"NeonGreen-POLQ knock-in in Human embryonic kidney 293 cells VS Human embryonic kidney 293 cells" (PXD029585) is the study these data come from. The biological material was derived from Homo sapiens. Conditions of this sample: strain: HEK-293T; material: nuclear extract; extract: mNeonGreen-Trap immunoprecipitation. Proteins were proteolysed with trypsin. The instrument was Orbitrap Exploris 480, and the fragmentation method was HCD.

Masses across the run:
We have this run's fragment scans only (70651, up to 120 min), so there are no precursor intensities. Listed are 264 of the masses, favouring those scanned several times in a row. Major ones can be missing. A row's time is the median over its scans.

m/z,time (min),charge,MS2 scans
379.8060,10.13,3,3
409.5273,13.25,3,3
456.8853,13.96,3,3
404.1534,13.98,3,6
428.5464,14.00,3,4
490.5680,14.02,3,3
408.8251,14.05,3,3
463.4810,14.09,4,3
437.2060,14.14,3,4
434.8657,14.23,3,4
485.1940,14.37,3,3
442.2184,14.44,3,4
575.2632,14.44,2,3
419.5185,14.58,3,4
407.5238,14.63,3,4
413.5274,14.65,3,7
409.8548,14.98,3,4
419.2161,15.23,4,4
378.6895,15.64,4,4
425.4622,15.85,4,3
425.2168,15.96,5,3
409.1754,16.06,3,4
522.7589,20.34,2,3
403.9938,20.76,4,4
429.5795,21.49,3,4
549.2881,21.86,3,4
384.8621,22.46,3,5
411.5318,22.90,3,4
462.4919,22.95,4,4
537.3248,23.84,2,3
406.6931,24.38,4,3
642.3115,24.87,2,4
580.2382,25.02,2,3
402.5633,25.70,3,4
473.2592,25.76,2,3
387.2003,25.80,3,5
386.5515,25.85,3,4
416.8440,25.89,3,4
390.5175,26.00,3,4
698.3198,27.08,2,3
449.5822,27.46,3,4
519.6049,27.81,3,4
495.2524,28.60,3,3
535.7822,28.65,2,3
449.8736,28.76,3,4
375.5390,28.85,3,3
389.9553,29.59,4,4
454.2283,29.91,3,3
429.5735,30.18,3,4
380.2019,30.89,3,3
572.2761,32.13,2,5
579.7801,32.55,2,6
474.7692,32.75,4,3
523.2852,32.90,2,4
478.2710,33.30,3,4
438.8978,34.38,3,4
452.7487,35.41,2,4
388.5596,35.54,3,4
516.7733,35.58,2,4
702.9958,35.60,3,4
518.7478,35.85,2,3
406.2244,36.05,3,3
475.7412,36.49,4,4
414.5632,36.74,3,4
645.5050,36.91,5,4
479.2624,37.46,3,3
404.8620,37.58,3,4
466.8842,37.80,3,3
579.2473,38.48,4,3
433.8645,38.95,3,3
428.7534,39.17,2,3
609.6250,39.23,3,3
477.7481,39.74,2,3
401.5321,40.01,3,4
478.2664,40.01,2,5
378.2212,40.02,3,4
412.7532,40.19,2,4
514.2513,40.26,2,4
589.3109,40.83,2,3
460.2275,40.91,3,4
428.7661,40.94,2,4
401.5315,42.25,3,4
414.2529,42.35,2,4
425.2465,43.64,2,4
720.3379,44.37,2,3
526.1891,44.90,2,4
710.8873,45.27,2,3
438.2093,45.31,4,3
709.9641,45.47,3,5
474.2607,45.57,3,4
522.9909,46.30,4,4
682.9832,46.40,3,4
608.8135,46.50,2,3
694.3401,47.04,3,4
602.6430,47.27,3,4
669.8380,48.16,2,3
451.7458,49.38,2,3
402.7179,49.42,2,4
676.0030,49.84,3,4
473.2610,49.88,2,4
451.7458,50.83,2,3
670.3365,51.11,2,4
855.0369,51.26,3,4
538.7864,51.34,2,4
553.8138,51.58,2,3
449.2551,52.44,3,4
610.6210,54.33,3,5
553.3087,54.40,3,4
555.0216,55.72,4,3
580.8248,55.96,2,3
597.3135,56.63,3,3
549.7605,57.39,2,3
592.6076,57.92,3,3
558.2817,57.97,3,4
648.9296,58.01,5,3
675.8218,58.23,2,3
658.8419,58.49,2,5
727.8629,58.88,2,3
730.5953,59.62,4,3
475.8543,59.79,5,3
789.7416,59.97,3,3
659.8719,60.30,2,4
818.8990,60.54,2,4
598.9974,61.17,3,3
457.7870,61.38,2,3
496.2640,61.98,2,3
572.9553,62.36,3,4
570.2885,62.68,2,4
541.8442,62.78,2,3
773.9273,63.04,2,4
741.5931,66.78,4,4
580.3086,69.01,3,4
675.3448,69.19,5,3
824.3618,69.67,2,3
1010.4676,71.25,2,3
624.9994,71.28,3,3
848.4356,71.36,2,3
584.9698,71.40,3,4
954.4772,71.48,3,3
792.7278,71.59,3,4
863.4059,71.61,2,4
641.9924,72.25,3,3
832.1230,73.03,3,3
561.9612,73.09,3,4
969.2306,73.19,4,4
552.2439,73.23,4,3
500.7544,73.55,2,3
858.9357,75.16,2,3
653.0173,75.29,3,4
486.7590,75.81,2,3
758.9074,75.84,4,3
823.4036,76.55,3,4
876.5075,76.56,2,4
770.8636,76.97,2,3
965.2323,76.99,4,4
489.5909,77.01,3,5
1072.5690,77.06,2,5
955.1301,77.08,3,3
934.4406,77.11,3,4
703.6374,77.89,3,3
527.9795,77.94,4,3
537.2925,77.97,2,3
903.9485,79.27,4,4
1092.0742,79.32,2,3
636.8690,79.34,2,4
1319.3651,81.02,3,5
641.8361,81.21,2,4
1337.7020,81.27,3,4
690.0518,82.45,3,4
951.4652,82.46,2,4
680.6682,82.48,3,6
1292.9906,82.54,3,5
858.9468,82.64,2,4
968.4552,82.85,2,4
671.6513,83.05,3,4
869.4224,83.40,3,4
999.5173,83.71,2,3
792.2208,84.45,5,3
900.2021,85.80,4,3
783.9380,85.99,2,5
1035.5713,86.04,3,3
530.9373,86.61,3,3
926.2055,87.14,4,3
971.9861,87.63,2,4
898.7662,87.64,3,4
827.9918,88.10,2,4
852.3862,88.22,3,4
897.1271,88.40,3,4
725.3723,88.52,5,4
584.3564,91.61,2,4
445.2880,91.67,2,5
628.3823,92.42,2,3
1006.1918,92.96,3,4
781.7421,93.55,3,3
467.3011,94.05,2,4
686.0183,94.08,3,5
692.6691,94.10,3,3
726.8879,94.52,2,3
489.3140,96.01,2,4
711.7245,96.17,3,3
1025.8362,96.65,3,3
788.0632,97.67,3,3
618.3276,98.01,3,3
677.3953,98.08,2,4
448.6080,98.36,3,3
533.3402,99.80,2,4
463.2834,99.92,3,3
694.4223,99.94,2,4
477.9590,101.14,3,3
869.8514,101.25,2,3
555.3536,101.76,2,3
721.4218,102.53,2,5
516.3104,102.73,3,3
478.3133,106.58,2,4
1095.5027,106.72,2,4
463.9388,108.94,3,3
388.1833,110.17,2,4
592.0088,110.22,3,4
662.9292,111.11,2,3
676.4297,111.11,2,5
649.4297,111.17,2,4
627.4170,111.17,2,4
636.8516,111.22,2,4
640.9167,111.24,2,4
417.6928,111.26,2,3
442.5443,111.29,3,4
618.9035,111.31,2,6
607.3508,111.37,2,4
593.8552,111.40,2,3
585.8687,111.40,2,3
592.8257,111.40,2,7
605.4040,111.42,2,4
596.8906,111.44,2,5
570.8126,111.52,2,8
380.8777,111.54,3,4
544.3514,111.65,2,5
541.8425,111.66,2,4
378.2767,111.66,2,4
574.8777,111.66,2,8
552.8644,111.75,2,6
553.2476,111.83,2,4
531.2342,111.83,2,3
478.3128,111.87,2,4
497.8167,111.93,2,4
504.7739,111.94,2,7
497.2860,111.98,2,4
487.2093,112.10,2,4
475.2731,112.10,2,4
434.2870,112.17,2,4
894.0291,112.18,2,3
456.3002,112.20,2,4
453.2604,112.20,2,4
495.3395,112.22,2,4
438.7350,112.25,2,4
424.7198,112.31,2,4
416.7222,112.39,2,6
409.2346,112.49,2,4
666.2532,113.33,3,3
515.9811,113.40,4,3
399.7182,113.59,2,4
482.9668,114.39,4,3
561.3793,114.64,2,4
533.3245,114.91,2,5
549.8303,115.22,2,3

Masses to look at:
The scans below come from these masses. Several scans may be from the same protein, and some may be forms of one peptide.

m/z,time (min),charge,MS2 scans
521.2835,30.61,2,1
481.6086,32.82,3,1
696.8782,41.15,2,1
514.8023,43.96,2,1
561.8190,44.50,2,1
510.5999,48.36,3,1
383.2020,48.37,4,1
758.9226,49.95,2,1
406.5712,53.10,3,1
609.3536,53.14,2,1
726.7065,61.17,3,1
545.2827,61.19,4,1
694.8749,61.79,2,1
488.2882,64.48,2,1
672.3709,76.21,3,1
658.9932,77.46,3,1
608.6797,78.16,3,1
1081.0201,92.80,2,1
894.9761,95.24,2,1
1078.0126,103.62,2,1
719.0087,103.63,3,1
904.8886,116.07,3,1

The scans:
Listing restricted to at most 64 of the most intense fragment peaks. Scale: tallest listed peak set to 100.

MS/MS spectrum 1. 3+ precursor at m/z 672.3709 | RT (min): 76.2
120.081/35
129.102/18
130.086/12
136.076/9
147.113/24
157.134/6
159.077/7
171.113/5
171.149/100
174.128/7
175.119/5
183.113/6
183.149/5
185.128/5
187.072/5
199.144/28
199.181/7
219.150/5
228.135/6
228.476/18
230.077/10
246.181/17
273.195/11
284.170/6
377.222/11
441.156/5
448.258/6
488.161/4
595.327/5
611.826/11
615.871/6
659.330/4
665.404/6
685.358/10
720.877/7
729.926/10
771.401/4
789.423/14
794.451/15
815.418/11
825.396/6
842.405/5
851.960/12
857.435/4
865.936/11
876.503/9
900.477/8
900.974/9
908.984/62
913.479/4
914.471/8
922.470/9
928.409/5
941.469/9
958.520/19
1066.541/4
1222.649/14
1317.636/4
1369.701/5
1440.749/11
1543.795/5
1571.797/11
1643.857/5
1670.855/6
Match: VVNDEEVVRVPLAFAMVK
Reliability: 99%
From: Small subunit processome component 20 homolog (UTP20, O75691)
Explained peaks: 120.081 [imm F]; 129.102 [y1-18]; 130.086 [y1-17]; 147.113 [y1]; 157.134 [int. LA-28]; 171.149 [a2]; 185.128 [int. LA]; 199.144 [b2]; 230.077 [int. ND]; 246.181 [y2]; 377.222 [y3]; 448.258 [y4]; 488.161 [int. NDEE]; 595.327 [y5]; 615.871 [y11^2+]; 665.404 [y12^2+]; 729.926 [y13^2+]; 794.451 [y14^2+]; 851.960 [y15^2+]; 876.503 [y8]; 900.477 [y16-17^2+]; 900.974 [y16-17^2+ isotope]; 908.984 [y16^2+]; 958.520 [y17^2+]

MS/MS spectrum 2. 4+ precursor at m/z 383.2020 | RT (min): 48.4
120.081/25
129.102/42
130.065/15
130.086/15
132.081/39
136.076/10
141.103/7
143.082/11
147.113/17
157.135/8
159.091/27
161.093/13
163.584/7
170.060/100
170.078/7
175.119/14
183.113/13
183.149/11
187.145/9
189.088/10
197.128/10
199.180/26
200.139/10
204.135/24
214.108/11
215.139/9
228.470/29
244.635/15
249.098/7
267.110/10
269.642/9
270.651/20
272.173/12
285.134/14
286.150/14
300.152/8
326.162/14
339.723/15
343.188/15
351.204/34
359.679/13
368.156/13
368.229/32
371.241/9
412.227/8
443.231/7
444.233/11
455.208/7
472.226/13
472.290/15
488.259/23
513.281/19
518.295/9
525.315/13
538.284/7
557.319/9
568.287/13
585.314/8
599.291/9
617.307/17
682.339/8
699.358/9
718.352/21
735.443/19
Match: WRELNLTEHFGK
Reliability: 99%
From: Small subunit processome component 20 homolog (UTP20, O75691)
Explained peaks: 120.081 [imm F]; 129.102 [y1-18]; 130.086 [y1-17]; 147.113 [y1]; 159.091 [imm W]; 163.584 [b2-17^2+]; 204.135 [y2]; 244.635 [y4^2+]; 300.152 [y5-18^2+]; 326.162 [b2-17]; 343.188 [b2]; 351.204 [y3]; 359.679 [y6^2+]; 368.156 [int. TEH]; 444.233 [a3]; 455.208 [b3-17]; 472.226 [b3]; 488.259 [y4]; 513.281 [int. RELN]; 557.319 [a4]; 568.287 [b4-17]; 585.314 [b4]; 599.291 [y5-18]; 617.307 [y5]; 682.339 [b5-17]; 699.358 [b5]; 718.352 [y6]

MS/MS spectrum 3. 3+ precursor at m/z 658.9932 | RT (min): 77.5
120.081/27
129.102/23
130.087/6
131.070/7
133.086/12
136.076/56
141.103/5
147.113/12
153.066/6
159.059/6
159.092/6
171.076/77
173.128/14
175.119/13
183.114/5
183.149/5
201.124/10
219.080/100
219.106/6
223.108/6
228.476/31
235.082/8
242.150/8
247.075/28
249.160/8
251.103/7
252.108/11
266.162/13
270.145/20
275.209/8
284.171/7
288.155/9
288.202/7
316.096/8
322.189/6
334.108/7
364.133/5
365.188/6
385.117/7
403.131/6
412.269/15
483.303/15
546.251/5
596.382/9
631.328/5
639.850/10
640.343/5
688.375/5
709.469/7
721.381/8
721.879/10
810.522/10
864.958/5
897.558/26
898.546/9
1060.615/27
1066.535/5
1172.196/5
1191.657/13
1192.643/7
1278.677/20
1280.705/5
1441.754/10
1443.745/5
Match: DMSSIYSMYSTLLAHKK
Reliability: 99%
From: Small subunit processome component 20 homolog (UTP20, O75691)
Explained peaks: 129.102 [y1-18]; 130.087 [y1-17]; 136.076 [imm Y]; 147.113 [y1]; 173.128 [int. SI-28]; 183.114 [int. SI-18]; 201.124 [int. SI]; 219.080 [a2]; 223.108 [int. YS-28]; 247.075 [b2]; 251.103 [int. YS]; 266.162 [int. HK]; 270.145 [int. SSI-18]; 275.209 [y2]; 288.155 [int. SSI]; 316.096 [b3-18]; 322.189 [int. LAH]; 334.108 [b3]; 403.131 [b4-18]; 412.269 [y3]; 483.303 [y4]; 596.382 [y5]; 631.328 [y11-17^2+]; 639.850 [y11^2+]; 709.469 [y6]; 721.381 [y12^2+]; 721.879 [y12^2+ isotope]; 810.522 [y7]; 864.958 [y15^2+]; 897.558 [y8]; 1060.615 [y9]; 1191.657 [y10]; 1278.677 [y11]; 1441.754 [y12]

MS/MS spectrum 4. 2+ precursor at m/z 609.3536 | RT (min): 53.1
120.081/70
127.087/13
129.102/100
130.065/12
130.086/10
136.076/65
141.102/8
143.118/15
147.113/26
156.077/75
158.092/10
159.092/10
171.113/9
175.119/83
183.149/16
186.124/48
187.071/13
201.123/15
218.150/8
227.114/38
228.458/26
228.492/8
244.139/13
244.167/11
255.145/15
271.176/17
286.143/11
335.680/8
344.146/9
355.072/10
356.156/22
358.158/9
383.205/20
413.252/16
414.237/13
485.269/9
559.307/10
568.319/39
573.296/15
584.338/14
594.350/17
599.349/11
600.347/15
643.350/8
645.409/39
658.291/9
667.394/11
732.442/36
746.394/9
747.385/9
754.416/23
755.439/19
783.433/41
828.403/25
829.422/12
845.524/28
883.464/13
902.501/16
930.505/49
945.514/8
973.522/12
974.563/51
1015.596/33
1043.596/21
Match: SRELSPLFLR
Reliability: 99%
From: Small subunit processome component 20 homolog (UTP20, O75691)
Explained peaks: 120.081 [imm F]; 158.092 [y1-17]; 175.119 [y1]; 227.114 [b2-17]; 244.139 [b2]; 271.176 [y2-17]; 335.680 [b6^2+]; 356.156 [b3-17]; 573.296 [b5]; 600.347 [parent-18^2+]; 645.409 [y5]; 732.442 [y6]; 755.439 [a7]; 783.433 [b7]; 845.524 [y7]; 930.505 [b8]; 974.563 [y8]; 1015.596 [a9]; 1043.596 [b9]

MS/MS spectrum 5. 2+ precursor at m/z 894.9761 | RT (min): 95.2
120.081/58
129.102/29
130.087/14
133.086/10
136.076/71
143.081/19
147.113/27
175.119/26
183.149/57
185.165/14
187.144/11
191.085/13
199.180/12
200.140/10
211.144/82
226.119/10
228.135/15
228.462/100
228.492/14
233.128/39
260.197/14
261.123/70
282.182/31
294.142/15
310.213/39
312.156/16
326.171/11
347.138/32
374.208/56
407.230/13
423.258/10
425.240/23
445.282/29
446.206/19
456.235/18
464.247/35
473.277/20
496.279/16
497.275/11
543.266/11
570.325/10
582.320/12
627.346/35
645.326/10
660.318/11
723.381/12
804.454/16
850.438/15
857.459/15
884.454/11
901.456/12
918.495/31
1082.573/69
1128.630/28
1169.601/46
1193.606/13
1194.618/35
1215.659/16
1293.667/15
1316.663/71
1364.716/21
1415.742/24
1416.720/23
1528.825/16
Match: YPLVFSPQMVGFYIK
Reliability: 99%
From: Small subunit processome component 20 homolog (UTP20, O75691)
Explained peaks: 120.081 [imm F]; 129.102 [y1-18]; 130.087 [y1-17]; 136.076 [imm Y]; 147.113 [y1]; 233.128 [a2]; 260.197 [y2]; 261.123 [b2]; 310.213 [int. PLV]; 374.208 [b3]; 423.258 [y3]; 445.282 [a4]; 473.277 [b4]; 570.325 [y4]; 627.346 [y5]; 660.318 [int. PQMVGF]; 857.459 [y7]; 1082.573 [y9]; 1169.601 [y10]; 1316.663 [y11]; 1415.742 [y12]; 1528.825 [y13]

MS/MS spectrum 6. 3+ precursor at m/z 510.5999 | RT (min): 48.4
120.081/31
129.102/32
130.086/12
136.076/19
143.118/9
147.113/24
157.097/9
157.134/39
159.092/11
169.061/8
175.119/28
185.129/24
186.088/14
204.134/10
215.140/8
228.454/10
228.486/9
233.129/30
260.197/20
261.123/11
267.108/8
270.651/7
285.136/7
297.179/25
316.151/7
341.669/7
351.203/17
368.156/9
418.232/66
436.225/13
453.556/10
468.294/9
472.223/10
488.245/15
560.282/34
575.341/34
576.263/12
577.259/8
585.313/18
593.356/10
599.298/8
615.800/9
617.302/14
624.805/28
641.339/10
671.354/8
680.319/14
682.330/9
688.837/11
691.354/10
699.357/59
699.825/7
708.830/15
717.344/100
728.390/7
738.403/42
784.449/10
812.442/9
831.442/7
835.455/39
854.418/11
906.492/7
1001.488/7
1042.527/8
Same neutral mass as scan 2, at another charge and at about the same time. Shared peaks include scan 2's b3, b4, b5, y1, y2, y3 and y5.
Match: WRELNLTEHFGK
Reliability: 99%
From: Small subunit processome component 20 homolog (UTP20, O75691)
Explained peaks: 120.081 [imm F]; 129.102 [y1-18]; 130.086 [y1-17]; 147.113 [y1]; 159.092 [imm W]; 204.134 [y2]; 341.669 [b5-17^2+]; 351.203 [y3]; 368.156 [int. TEH]; 472.223 [b3]; 585.313 [b4]; 599.298 [y5-18]; 617.302 [y5]; 682.330 [b5-17]; 699.357 [b5]; 784.449 [a6]; 812.442 [b6]; 831.442 [y7]; 1042.527 [b8]
Likely interfering peptide: IAPYSVEIK/2 at m/z 510.29, with 185.129 [b2]; 260.197 [y2]; 575.341 [y5]; 738.403 [y6]; 835.455 [y7]; 906.492 [y8]

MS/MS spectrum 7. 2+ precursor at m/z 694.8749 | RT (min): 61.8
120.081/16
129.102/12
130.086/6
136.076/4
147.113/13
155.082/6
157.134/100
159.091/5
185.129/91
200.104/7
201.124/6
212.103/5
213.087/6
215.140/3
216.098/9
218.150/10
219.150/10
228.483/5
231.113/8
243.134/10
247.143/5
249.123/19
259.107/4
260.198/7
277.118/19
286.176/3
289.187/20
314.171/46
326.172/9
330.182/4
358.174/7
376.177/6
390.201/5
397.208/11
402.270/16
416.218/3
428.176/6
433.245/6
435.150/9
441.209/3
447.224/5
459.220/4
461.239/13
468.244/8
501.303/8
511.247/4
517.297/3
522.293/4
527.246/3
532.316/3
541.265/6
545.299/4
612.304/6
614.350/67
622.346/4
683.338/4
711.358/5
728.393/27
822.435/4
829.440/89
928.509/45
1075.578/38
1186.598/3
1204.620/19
Match: ALEFVTNPDIAAK
Reliability: 99%
From: Small subunit processome component 20 homolog (UTP20, O75691)
Explained peaks: 120.081 [imm F]; 129.102 [y1-18]; 130.086 [y1-17]; 147.113 [y1]; 157.134 [a2]; 185.129 [b2]; 201.124 [y2-17]; 212.103 [int. NP]; 213.087 [int. PD]; 215.140 [int. LE-28]; 216.098 [int. TN]; 218.150 [y2]; 219.150 [int. FV-28]; 243.134 [int. LE]; 247.143 [int. FV]; 249.123 [int. EF-28]; 259.107 [int. EF-18]; 277.118 [int. EF]; 286.176 [a3]; 289.187 [y3]; 314.171 [b3]; 326.172 [int. PDI]; 390.201 [int. LEF]; 397.208 [int. PDIA]; 402.270 [y4]; 428.176 [int. TNPD]; 433.245 [a4]; 461.239 [b4]; 468.244 [int. PDIAA]; 517.297 [y5]; 614.350 [y6]; 728.393 [y7]; 829.440 [y8]; 928.509 [y9]; 1075.578 [y10]; 1204.620 [y11]

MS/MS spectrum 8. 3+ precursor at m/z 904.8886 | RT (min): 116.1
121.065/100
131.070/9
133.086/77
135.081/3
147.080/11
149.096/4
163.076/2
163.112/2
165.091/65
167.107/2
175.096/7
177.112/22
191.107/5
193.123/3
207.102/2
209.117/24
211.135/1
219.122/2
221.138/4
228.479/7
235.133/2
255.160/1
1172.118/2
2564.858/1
Match: no peptide assigned

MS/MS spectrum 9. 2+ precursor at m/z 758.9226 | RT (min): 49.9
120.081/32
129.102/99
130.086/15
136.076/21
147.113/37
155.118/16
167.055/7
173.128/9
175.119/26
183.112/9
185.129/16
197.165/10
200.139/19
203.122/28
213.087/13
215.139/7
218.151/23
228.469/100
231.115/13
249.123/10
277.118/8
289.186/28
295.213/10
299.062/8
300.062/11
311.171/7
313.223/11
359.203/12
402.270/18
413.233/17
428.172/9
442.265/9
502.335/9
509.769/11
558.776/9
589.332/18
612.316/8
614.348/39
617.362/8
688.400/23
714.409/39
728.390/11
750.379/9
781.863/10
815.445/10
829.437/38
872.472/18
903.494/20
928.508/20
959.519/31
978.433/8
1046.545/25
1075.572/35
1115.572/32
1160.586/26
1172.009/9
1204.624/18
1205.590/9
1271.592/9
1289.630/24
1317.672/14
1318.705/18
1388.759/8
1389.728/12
Compared with scan 7, the neutral mass is about 128.10 Da heavier. Recurring here: that scan's y3, y4, y6, y7, y8, y9, y10 and y11. Shifted by that mass: that scan's b2 to 313.223 (b3 here), b3 to 442.265 (b4 here), b4 to 589.332 (b5 here).
Match: KALEFVTNPDIAAK
Reliability: 99%
From: Small subunit processome component 20 homolog (UTP20, O75691)
Explained peaks: 120.081 [imm F]; 129.102 [y1-18]; 130.086 [y1-17]; 147.113 [y1]; 183.112 [b2-17]; 200.139 [b2]; 218.151 [y2]; 289.186 [y3]; 295.213 [b3-18]; 313.223 [b3]; 402.270 [y4]; 442.265 [b4]; 589.332 [b5]; 614.348 [y6]; 688.400 [b6]; 728.390 [y7]; 829.437 [y8]; 903.494 [b8]; 928.508 [y9]; 1075.572 [y10]; 1115.572 [b10]; 1204.624 [y11]; 1388.759 [y13]

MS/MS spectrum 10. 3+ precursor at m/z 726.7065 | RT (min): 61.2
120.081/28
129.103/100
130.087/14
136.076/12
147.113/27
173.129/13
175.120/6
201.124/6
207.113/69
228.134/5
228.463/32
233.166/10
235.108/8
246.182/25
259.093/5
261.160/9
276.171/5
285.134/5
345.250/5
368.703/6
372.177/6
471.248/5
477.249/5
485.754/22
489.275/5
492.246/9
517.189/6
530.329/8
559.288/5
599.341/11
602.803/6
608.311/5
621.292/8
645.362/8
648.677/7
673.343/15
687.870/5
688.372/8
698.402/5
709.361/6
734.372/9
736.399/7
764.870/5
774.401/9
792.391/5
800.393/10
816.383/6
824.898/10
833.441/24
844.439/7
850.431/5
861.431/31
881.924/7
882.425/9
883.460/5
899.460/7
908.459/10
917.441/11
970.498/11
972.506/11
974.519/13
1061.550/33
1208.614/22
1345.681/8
Match: SFKEEIVHFSISEDNAVVK
Reliability: 99%
From: Small subunit processome component 20 homolog (UTP20, O75691)
Explained peaks: 120.081 [imm F]; 129.103 [y1-18]; 130.087 [y1-17]; 147.113 [y1]; 173.129 [y3^2+]; 201.124 [int. SI]; 207.113 [a2]; 235.108 [b2]; 246.182 [y2]; 259.093 [int. EE]; 276.171 [int. FK]; 285.134 [int. HF]; 345.250 [y3]; 372.177 [int. EEI]; 471.248 [int. EEIV]; 485.754 [b8^2+]; 492.246 [b4]; 530.329 [y5]; 559.288 [b9^2+]; 602.803 [b10^2+]; 621.292 [b5]; 645.362 [y6]; 648.677 [y17^3+]; 673.343 [y12^2+]; 734.372 [b6]; 774.401 [y7]; 816.383 [b14-17^2+]; 824.898 [b14^2+]; 833.441 [b7]; 861.431 [y8]; 881.924 [b15^2+]; 882.425 [b15^2+ isotope]; 899.460 [y16-18^2+]; 908.459 [y16^2+]; 917.441 [b16^2+]; 970.498 [b8]; 972.506 [y17^2+]; 974.519 [y9]; 1061.550 [y10]; 1208.614 [y11]; 1345.681 [y12]

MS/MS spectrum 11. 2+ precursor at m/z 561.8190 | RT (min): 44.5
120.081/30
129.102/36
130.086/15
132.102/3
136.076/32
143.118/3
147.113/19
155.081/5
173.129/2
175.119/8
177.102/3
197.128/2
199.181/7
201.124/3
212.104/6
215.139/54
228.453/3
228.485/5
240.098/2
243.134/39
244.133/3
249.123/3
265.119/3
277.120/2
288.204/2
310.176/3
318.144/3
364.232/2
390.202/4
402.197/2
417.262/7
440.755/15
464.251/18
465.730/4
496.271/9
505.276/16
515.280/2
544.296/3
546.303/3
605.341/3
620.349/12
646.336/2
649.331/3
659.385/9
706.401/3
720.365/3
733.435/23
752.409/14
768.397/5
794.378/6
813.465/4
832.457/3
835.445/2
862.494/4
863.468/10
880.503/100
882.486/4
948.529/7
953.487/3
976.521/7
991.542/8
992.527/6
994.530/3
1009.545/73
Match: IEFLRPGYK
Reliability: 99%
From: Small subunit processome component 20 homolog (UTP20, O75691)
Explained peaks: 120.081 [imm F]; 129.102 [y1-18]; 130.086 [y1-17]; 136.076 [imm Y]; 147.113 [y1]; 155.081 [int. PG]; 215.139 [a2]; 243.134 [b2]; 249.123 [int. EF-28]; 277.120 [int. EF]; 310.176 [y2]; 318.144 [int. PGY]; 390.202 [b3]; 417.262 [int. FLR]; 440.755 [y7^2+]; 464.251 [y4]; 496.271 [y8-18^2+]; 505.276 [y8^2+]; 546.303 [int. EFLR]; 620.349 [y5]; 659.385 [b5]; 733.435 [y6]; 813.465 [b7]; 880.503 [y7]; 948.529 [a8]; 976.521 [b8]; 991.542 [y8-18]; 992.527 [y8-17]; 1009.545 [y8]

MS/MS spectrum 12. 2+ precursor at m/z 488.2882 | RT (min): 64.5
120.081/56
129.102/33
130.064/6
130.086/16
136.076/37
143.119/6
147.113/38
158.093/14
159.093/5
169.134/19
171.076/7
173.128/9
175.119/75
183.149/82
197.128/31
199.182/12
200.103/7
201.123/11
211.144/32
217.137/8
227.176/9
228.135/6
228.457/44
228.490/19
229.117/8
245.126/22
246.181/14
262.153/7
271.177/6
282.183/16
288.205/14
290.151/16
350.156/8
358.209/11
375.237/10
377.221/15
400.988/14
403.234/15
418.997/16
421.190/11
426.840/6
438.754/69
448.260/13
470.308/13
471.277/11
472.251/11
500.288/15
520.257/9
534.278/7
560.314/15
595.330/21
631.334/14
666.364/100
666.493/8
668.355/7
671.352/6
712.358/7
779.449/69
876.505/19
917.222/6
Compared with scan 1, the neutral mass is about 1039.53 Da lighter. The peaks in common include scan 1's y1, y2, y3, y4, y5 and y8. Shifted by that mass, divided by the ion's charge: scan 1's y17^2+ to 438.754 (y8^2+ here).
Match: VPLAFAMVK
Reliability: 99%
From: Small subunit processome component 20 homolog (UTP20, O75691)
Explained peaks: 120.081 [imm F]; 129.102 [y1-18]; 130.086 [y1-17]; 147.113 [y1]; 169.134 [a2]; 197.128 [b2]; 246.181 [y2]; 282.183 [int. PLA]; 290.151 [int. AFA]; 350.156 [int. FAM]; 377.221 [y3]; 403.234 [int. LAFA]; 421.190 [int. AFAM]; 438.754 [y8^2+]; 448.260 [y4]; 500.288 [int. PLAFA]; 595.330 [y5]; 666.364 [y6]; 779.449 [y7]; 876.505 [y8]

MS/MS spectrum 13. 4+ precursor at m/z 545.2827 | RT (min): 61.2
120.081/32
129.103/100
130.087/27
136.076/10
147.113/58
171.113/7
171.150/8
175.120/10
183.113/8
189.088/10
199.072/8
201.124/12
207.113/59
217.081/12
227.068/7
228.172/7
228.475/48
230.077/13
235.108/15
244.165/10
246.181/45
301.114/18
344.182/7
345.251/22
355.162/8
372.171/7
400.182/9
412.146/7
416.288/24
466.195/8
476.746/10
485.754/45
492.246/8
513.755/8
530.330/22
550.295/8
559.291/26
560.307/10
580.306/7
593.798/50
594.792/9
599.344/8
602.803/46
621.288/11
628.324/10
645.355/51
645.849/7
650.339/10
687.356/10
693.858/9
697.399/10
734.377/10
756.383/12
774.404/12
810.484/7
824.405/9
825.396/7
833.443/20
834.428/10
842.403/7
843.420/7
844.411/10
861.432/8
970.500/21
Same neutral mass as scan 10, at another charge and at about the same time. Recurring here: scan 10's b10^2+, y1, y2, y3, y5, y6, y7 and y8.
Match: SFKEEIVHFSISEDNAVVK
Reliability: 99%
From: Small subunit processome component 20 homolog (UTP20, O75691)
Explained peaks: 120.081 [imm F]; 129.103 [y1-18]; 130.087 [y1-17]; 147.113 [y1]; 171.113 [int. AV]; 183.113 [int. SI-18]; 189.088 [int. SE-28]; 199.072 [int. SE-18]; 201.124 [int. SI]; 207.113 [a2]; 217.081 [int. SE]; 228.172 [y2-18]; 230.077 [int. DN]; 235.108 [b2]; 246.181 [y2]; 301.114 [int. DNA]; 345.251 [y3]; 400.182 [int. DNAV]; 416.288 [y4]; 476.746 [b8-18^2+]; 485.754 [b8^2+]; 492.246 [b4]; 530.330 [y5]; 559.291 [b9^2+]; 593.798 [b10-18^2+]; 602.803 [b10^2+]; 621.288 [b5]; 628.324 [y6-17]; 645.355 [y6]; 650.339 [b11-18^2+]; 693.858 [b12-18^2+]; 734.377 [b6]; 756.383 [y7-18]; 774.404 [y7]; 833.443 [b7]; 843.420 [y8-18]; 844.411 [y8-17]; 861.432 [y8]; 970.500 [b8]

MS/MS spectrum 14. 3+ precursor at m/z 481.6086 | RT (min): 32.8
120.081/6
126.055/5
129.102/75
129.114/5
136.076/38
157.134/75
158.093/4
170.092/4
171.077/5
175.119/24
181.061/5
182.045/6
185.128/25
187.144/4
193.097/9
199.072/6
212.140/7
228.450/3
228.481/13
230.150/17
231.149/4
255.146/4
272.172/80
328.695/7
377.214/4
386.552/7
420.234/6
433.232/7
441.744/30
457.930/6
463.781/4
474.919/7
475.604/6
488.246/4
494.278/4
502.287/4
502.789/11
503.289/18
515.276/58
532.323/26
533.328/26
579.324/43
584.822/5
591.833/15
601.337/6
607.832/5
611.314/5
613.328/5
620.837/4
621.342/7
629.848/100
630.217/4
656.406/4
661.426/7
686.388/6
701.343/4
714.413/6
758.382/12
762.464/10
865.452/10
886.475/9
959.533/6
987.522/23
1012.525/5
Match: ALTKFPERVEPR
Reliability: 99%
From: Small subunit processome component 20 homolog (UTP20, O75691)
Explained peaks: 120.081 [imm F]; 129.114 [imm R]; 157.134 [a2]; 158.093 [y1-17]; 175.119 [y1]; 185.128 [b2]; 212.140 [int. TK-18]; 230.150 [int. TK]; 255.146 [y2-17]; 272.172 [y2]; 328.695 [y5^2+]; 386.552 [y9^3+]; 420.234 [y10^3+]; 433.232 [y7-17^2+]; 441.744 [y7^2+]; 457.930 [y11^3+]; 475.604 [parent-18^3+]; 515.276 [y8^2+]; 579.324 [y9^2+]; 611.314 [int. PERVE]; 629.848 [y10^2+]; 686.388 [y11^2+]; 865.452 [y7-17]; 1012.525 [y8-17]

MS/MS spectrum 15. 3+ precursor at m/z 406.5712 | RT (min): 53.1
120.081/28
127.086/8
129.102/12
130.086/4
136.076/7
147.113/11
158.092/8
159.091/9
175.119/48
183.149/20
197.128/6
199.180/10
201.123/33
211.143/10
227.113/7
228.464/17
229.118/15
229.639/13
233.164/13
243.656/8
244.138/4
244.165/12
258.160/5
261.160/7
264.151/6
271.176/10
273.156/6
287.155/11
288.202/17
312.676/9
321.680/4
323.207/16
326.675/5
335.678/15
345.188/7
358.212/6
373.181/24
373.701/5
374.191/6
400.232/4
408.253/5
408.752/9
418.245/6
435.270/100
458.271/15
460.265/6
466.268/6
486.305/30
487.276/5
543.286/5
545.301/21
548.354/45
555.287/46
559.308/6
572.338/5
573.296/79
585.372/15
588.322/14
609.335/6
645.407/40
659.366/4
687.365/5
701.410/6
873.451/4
Same neutral mass as scan 4, in a different charge state and at about the same time. Shared peaks include that scan's b2, b5, b6^2+, y1 and y5.
Match: SRELSPLFLR
Reliability: 99%
From: Small subunit processome component 20 homolog (UTP20, O75691)
Explained peaks: 120.081 [imm F]; 158.092 [y1-17]; 175.119 [y1]; 183.149 [int. PL-28]; 201.123 [int. LS]; 211.143 [int. PL]; 227.113 [b2-17]; 233.164 [int. LF-28]; 244.138 [b2]; 261.160 [int. LF]; 271.176 [y2-17]; 287.155 [b5^2+]; 288.202 [y2]; 323.207 [y5^2+]; 326.675 [b6-18^2+]; 335.678 [b6^2+]; 345.188 [a3]; 358.212 [y6-17^2+]; 373.181 [b3]; 418.245 [y3-17]; 435.270 [y3]; 545.301 [a5]; 548.354 [y4]; 555.287 [b5-18]; 573.296 [b5]; 645.407 [y5]

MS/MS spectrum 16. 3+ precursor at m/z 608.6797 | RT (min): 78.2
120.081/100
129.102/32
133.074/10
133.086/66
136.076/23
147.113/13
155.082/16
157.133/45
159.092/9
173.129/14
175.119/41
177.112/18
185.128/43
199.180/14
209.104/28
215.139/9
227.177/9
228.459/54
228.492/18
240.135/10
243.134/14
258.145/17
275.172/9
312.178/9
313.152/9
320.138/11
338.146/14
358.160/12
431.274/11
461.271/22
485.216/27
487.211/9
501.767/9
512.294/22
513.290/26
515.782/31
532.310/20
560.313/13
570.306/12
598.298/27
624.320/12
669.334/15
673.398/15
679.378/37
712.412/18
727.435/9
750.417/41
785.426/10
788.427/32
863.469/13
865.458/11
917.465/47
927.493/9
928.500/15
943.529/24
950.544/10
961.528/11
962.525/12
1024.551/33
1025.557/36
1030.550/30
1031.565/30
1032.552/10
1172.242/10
Match: KLVGLESFSLAFASVQK
Reliability: 99%
From: Small subunit processome component 20 homolog (UTP20, O75691)
Explained peaks: 120.081 [imm F]; 129.102 [y1-18]; 147.113 [y1]; 258.145 [y2-17]; 275.172 [y2]; 461.271 [y4]; 532.310 [y5]; 679.378 [y6]; 727.435 [b7]; 750.417 [y7]; 943.529 [b9-18]; 961.528 [b9]; 962.525 [b9 isotope]

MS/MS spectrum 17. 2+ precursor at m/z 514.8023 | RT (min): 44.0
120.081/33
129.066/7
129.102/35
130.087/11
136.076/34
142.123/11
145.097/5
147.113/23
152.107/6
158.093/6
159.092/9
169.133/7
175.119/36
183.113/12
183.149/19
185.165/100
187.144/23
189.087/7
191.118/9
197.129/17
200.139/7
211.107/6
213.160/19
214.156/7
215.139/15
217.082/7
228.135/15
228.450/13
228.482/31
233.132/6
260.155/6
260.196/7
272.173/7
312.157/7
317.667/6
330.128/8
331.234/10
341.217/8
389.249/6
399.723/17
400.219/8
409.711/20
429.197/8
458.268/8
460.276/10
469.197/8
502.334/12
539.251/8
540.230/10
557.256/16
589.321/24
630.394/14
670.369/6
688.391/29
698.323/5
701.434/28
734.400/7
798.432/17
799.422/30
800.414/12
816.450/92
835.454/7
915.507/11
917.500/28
Match: LVQVEEAIK
Reliability: 99%
From: Enkurin domain-containing protein 1 (ENKD1, Q9H0I2)
Explained peaks: 129.102 [y1-18]; 130.087 [y1-17]; 147.113 [y1]; 185.165 [a2]; 200.139 [int. VQ-28]; 213.160 [b2]; 228.135 [int. VQ]; 260.196 [y2]; 330.128 [int. EEA]; 331.234 [y3]; 341.217 [b3]; 399.723 [y7-18^2+]; 429.197 [int. VEEA]; 460.276 [y4]; 589.321 [y5]; 670.369 [y6-18]; 688.391 [y6]; 798.432 [y7-18]; 799.422 [y7-17]; 816.450 [y7]; 915.507 [y8]
Likely interfering peptide: LTDAQILTR/2 at m/z 515.80, with 175.119 [y1]; 215.139 [b2]; 389.249 [y3]; 502.334 [y4]; 630.394 [y5]; 701.434 [y6]; 917.500 [y8]

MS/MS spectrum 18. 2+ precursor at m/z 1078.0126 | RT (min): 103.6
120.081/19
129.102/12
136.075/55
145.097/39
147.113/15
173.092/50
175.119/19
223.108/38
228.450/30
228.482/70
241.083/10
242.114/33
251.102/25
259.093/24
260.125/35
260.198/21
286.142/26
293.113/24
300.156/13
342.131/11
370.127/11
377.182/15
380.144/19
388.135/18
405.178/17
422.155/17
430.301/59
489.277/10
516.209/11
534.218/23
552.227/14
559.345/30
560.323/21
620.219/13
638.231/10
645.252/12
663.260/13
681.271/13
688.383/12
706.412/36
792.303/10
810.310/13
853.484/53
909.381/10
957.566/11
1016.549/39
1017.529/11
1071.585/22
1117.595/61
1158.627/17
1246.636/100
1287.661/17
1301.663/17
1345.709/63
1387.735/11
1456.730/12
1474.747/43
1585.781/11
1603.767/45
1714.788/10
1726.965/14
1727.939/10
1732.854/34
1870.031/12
Match: TASYEEEVETYFFEGLLK
Reliability: 99%
From: Small subunit processome component 20 homolog (UTP20, O75691)
Explained peaks: 120.081 [imm F]; 129.102 [y1-18]; 136.075 [imm Y]; 145.097 [a2]; 147.113 [y1]; 173.092 [b2]; 223.108 [int. SY-28]; 241.083 [int. EE-18]; 242.114 [b3-18]; 251.102 [int. SY]; 259.093 [int. EE]; 260.125 [b3]; 260.198 [y2]; 293.113 [int. YE]; 300.156 [int. EGL]; 370.127 [int. EEE-18]; 380.144 [int. SYE]; 388.135 [int. EEE]; 405.178 [b4-18]; 422.155 [int. YEE]; 430.301 [y4]; 534.218 [b5-18]; 552.227 [b5]; 559.345 [y5]; 663.260 [b6-18]; 681.271 [b6]; 706.412 [y6]; 792.303 [b7-18]; 810.310 [b7]; 853.484 [y7]; 909.381 [b8]; 1016.549 [y8]; 1117.595 [y9]; 1246.636 [y10]; 1345.709 [y11]; 1456.730 [y12-18]; 1474.747 [y12]; 1585.781 [y13-18]; 1603.767 [y13]; 1732.854 [y14]

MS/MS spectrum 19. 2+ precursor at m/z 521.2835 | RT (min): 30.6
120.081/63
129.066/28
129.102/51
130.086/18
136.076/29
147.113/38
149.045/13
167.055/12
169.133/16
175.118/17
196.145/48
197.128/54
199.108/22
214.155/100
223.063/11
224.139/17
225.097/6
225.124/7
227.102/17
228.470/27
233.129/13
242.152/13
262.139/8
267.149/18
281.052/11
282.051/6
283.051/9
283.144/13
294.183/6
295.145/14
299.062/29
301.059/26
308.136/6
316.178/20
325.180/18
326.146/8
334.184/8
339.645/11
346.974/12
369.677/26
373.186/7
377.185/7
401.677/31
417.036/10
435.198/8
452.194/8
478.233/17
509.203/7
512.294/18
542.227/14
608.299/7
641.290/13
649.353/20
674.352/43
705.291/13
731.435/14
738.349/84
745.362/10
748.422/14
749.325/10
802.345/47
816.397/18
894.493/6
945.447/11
Match: FYKEVIDK
Reliability: 90%
From: Small subunit processome component 20 homolog (UTP20, O75691)
Explained peaks: 120.081 [imm F]; 129.102 [y1-18]; 130.086 [y1-17]; 136.076 [imm Y]; 147.113 [y1]; 262.139 [y2]; 283.144 [a2]; 731.435 [y6]; 894.493 [y7]

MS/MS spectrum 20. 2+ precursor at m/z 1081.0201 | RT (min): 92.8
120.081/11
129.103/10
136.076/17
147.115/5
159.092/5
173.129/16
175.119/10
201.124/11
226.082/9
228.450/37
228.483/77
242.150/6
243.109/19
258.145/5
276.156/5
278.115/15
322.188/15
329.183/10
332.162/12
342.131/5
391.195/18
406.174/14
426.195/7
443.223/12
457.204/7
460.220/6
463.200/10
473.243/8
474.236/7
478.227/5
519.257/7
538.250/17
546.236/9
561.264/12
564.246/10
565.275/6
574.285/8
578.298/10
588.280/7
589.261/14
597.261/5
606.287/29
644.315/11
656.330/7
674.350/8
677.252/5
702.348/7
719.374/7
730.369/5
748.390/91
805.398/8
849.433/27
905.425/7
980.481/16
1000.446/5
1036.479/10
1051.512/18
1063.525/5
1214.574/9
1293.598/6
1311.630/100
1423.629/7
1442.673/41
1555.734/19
Match: SLQNYIMPYAMTPIFDEK
Reliability: 99%
From: Small subunit processome component 20 homolog (UTP20, O75691)
Explained peaks: 120.081 [imm F]; 129.103 [y1-18]; 136.076 [imm Y]; 147.115 [y1]; 173.129 [a2]; 201.124 [b2]; 242.150 [int. LQ]; 243.109 [int. QN]; 258.145 [y2-18]; 276.156 [y2]; 278.115 [int. NY]; 329.183 [b3]; 332.162 [int. PYA]; 391.195 [int. NYI]; 406.174 [int. QNY]; 426.195 [b4-17]; 443.223 [b4]; 463.200 [int. MPYA]; 473.243 [int. PIFD]; 519.257 [int. LQNY]; 538.250 [y4]; 564.246 [int. PYAMT]; 578.298 [a5]; 588.280 [b5-18]; 589.261 [b5-17]; 606.287 [b5]; 656.330 [y11^2+]; 702.348 [b6-17]; 719.374 [b6]; 730.369 [y6-18]; 748.390 [y6]; 849.433 [y7]; 980.481 [y8]; 1051.512 [y9]; 1214.574 [y10]; 1293.598 [y11-18]; 1311.630 [y11]; 1442.673 [y12]; 1555.734 [y13]

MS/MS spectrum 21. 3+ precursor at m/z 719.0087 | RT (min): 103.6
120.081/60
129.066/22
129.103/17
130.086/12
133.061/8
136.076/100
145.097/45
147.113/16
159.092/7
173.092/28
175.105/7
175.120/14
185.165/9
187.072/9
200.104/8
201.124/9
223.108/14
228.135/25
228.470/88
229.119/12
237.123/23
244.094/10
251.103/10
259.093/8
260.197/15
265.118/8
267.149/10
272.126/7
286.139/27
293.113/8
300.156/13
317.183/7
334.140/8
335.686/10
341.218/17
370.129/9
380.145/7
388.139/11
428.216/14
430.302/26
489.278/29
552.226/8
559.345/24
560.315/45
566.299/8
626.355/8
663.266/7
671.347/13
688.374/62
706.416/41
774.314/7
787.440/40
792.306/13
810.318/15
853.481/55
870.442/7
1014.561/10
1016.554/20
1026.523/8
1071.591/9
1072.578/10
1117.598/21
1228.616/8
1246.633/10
The same neutral mass as scan 18, in a different charge state and at about the same time. The peaks in common include that scan's y2, y4, y5, y6, y7, y8, y9 and y10.
Match: TASYEEEVETYFFEGLLK
Reliability: 99%
From: Small subunit processome component 20 homolog (UTP20, O75691)
Explained peaks: 120.081 [imm F]; 129.103 [y1-18]; 130.086 [y1-17]; 136.076 [imm Y]; 145.097 [a2]; 147.113 [y1]; 173.092 [b2]; 187.072 [int. EG]; 201.124 [int. EV-28]; 223.108 [int. SY-28]; 229.119 [int. EV]; 237.123 [int. TY-28]; 251.103 [int. SY]; 259.093 [int. EE]; 260.197 [y2]; 265.118 [int. TY]; 293.113 [int. YE]; 300.156 [int. EGL]; 334.140 [int. FEG]; 380.145 [int. SYE]; 430.302 [y4]; 552.226 [b5]; 559.345 [y5]; 663.266 [b6-18]; 706.416 [y6]; 792.306 [b7-18]; 810.318 [b7]; 853.481 [y7]; 1016.554 [y8]; 1117.598 [y9]; 1228.616 [y10-18]; 1246.633 [y10]

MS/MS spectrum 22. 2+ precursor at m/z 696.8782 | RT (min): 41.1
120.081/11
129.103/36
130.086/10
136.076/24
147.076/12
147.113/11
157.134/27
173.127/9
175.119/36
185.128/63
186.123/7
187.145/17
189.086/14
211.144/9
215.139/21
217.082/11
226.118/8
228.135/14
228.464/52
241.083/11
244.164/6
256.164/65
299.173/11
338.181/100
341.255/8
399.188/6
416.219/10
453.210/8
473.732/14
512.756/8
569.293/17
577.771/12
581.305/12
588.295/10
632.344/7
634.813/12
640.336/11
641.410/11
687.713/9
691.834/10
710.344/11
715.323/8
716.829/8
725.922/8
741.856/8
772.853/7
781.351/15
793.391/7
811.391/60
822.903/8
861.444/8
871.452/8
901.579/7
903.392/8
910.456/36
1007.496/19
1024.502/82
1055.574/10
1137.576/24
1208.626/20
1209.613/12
Match: LAALNVTEKDYR
Reliability: 99%
From: Small subunit processome component 20 homolog (UTP20, O75691)
Explained peaks: 136.076 [imm Y]; 157.134 [a2]; 175.119 [y1]; 185.128 [b2]; 228.135 [int. LN]; 256.164 [b3]; 299.173 [int. ALN]; 338.181 [y2]; 453.210 [y3]; 512.756 [y8^2+]; 569.293 [y9^2+]; 581.305 [y4]; 640.336 [y11^2+]; 710.344 [y5]; 793.391 [y6-18]; 811.391 [y6]; 910.456 [y7]; 1024.502 [y8]; 1055.574 [b10]; 1137.576 [y9]; 1208.626 [y10]

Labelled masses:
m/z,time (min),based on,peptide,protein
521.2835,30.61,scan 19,FYKEVIDK,UTP20
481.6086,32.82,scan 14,ALTKFPERVEPR,UTP20
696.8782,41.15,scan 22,LAALNVTEKDYR,UTP20
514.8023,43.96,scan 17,LVQVEEAIK,ENKD1
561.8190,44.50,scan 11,IEFLRPGYK,UTP20
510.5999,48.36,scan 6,WRELNLTEHFGK,UTP20
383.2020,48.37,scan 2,WRELNLTEHFGK,UTP20
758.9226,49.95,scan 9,KALEFVTNPDIAAK,UTP20
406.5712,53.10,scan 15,SRELSPLFLR,UTP20
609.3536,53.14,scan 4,SRELSPLFLR,UTP20
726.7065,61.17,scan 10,SFKEEIVHFSISEDNAVVK,UTP20
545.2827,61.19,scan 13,SFKEEIVHFSISEDNAVVK,UTP20
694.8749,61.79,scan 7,ALEFVTNPDIAAK,UTP20
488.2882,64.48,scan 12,VPLAFAMVK,UTP20
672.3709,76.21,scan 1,VVNDEEVVRVPLAFAMVK,UTP20
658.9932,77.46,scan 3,DMSSIYSMYSTLLAHKK,UTP20
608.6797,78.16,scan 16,KLVGLESFSLAFASVQK,UTP20
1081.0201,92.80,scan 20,SLQNYIMPYAMTPIFDEK,UTP20
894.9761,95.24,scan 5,YPLVFSPQMVGFYIK,UTP20
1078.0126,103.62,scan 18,TASYEEEVETYFFEGLLK,UTP20
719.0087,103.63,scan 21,TASYEEEVETYFFEGLLK,UTP20
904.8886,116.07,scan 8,unknown,-

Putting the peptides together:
- Scans 1, 2, 3, 4, 5, 6, 7, 9, 10, 11, 12, 13, 14, 15, 16, 18, 19, 20, 21 and 22: 16 peptides of Small subunit processome component 20 homolog (UTP20, O75691). These scans cover residues 37-74, 166-182, 467-481, 827-848, 983-1001, 1504-1515, 1608-1625, 1812-1829, 2702-2718, 2731-2744 and 2761-2769 of its 2785 residues.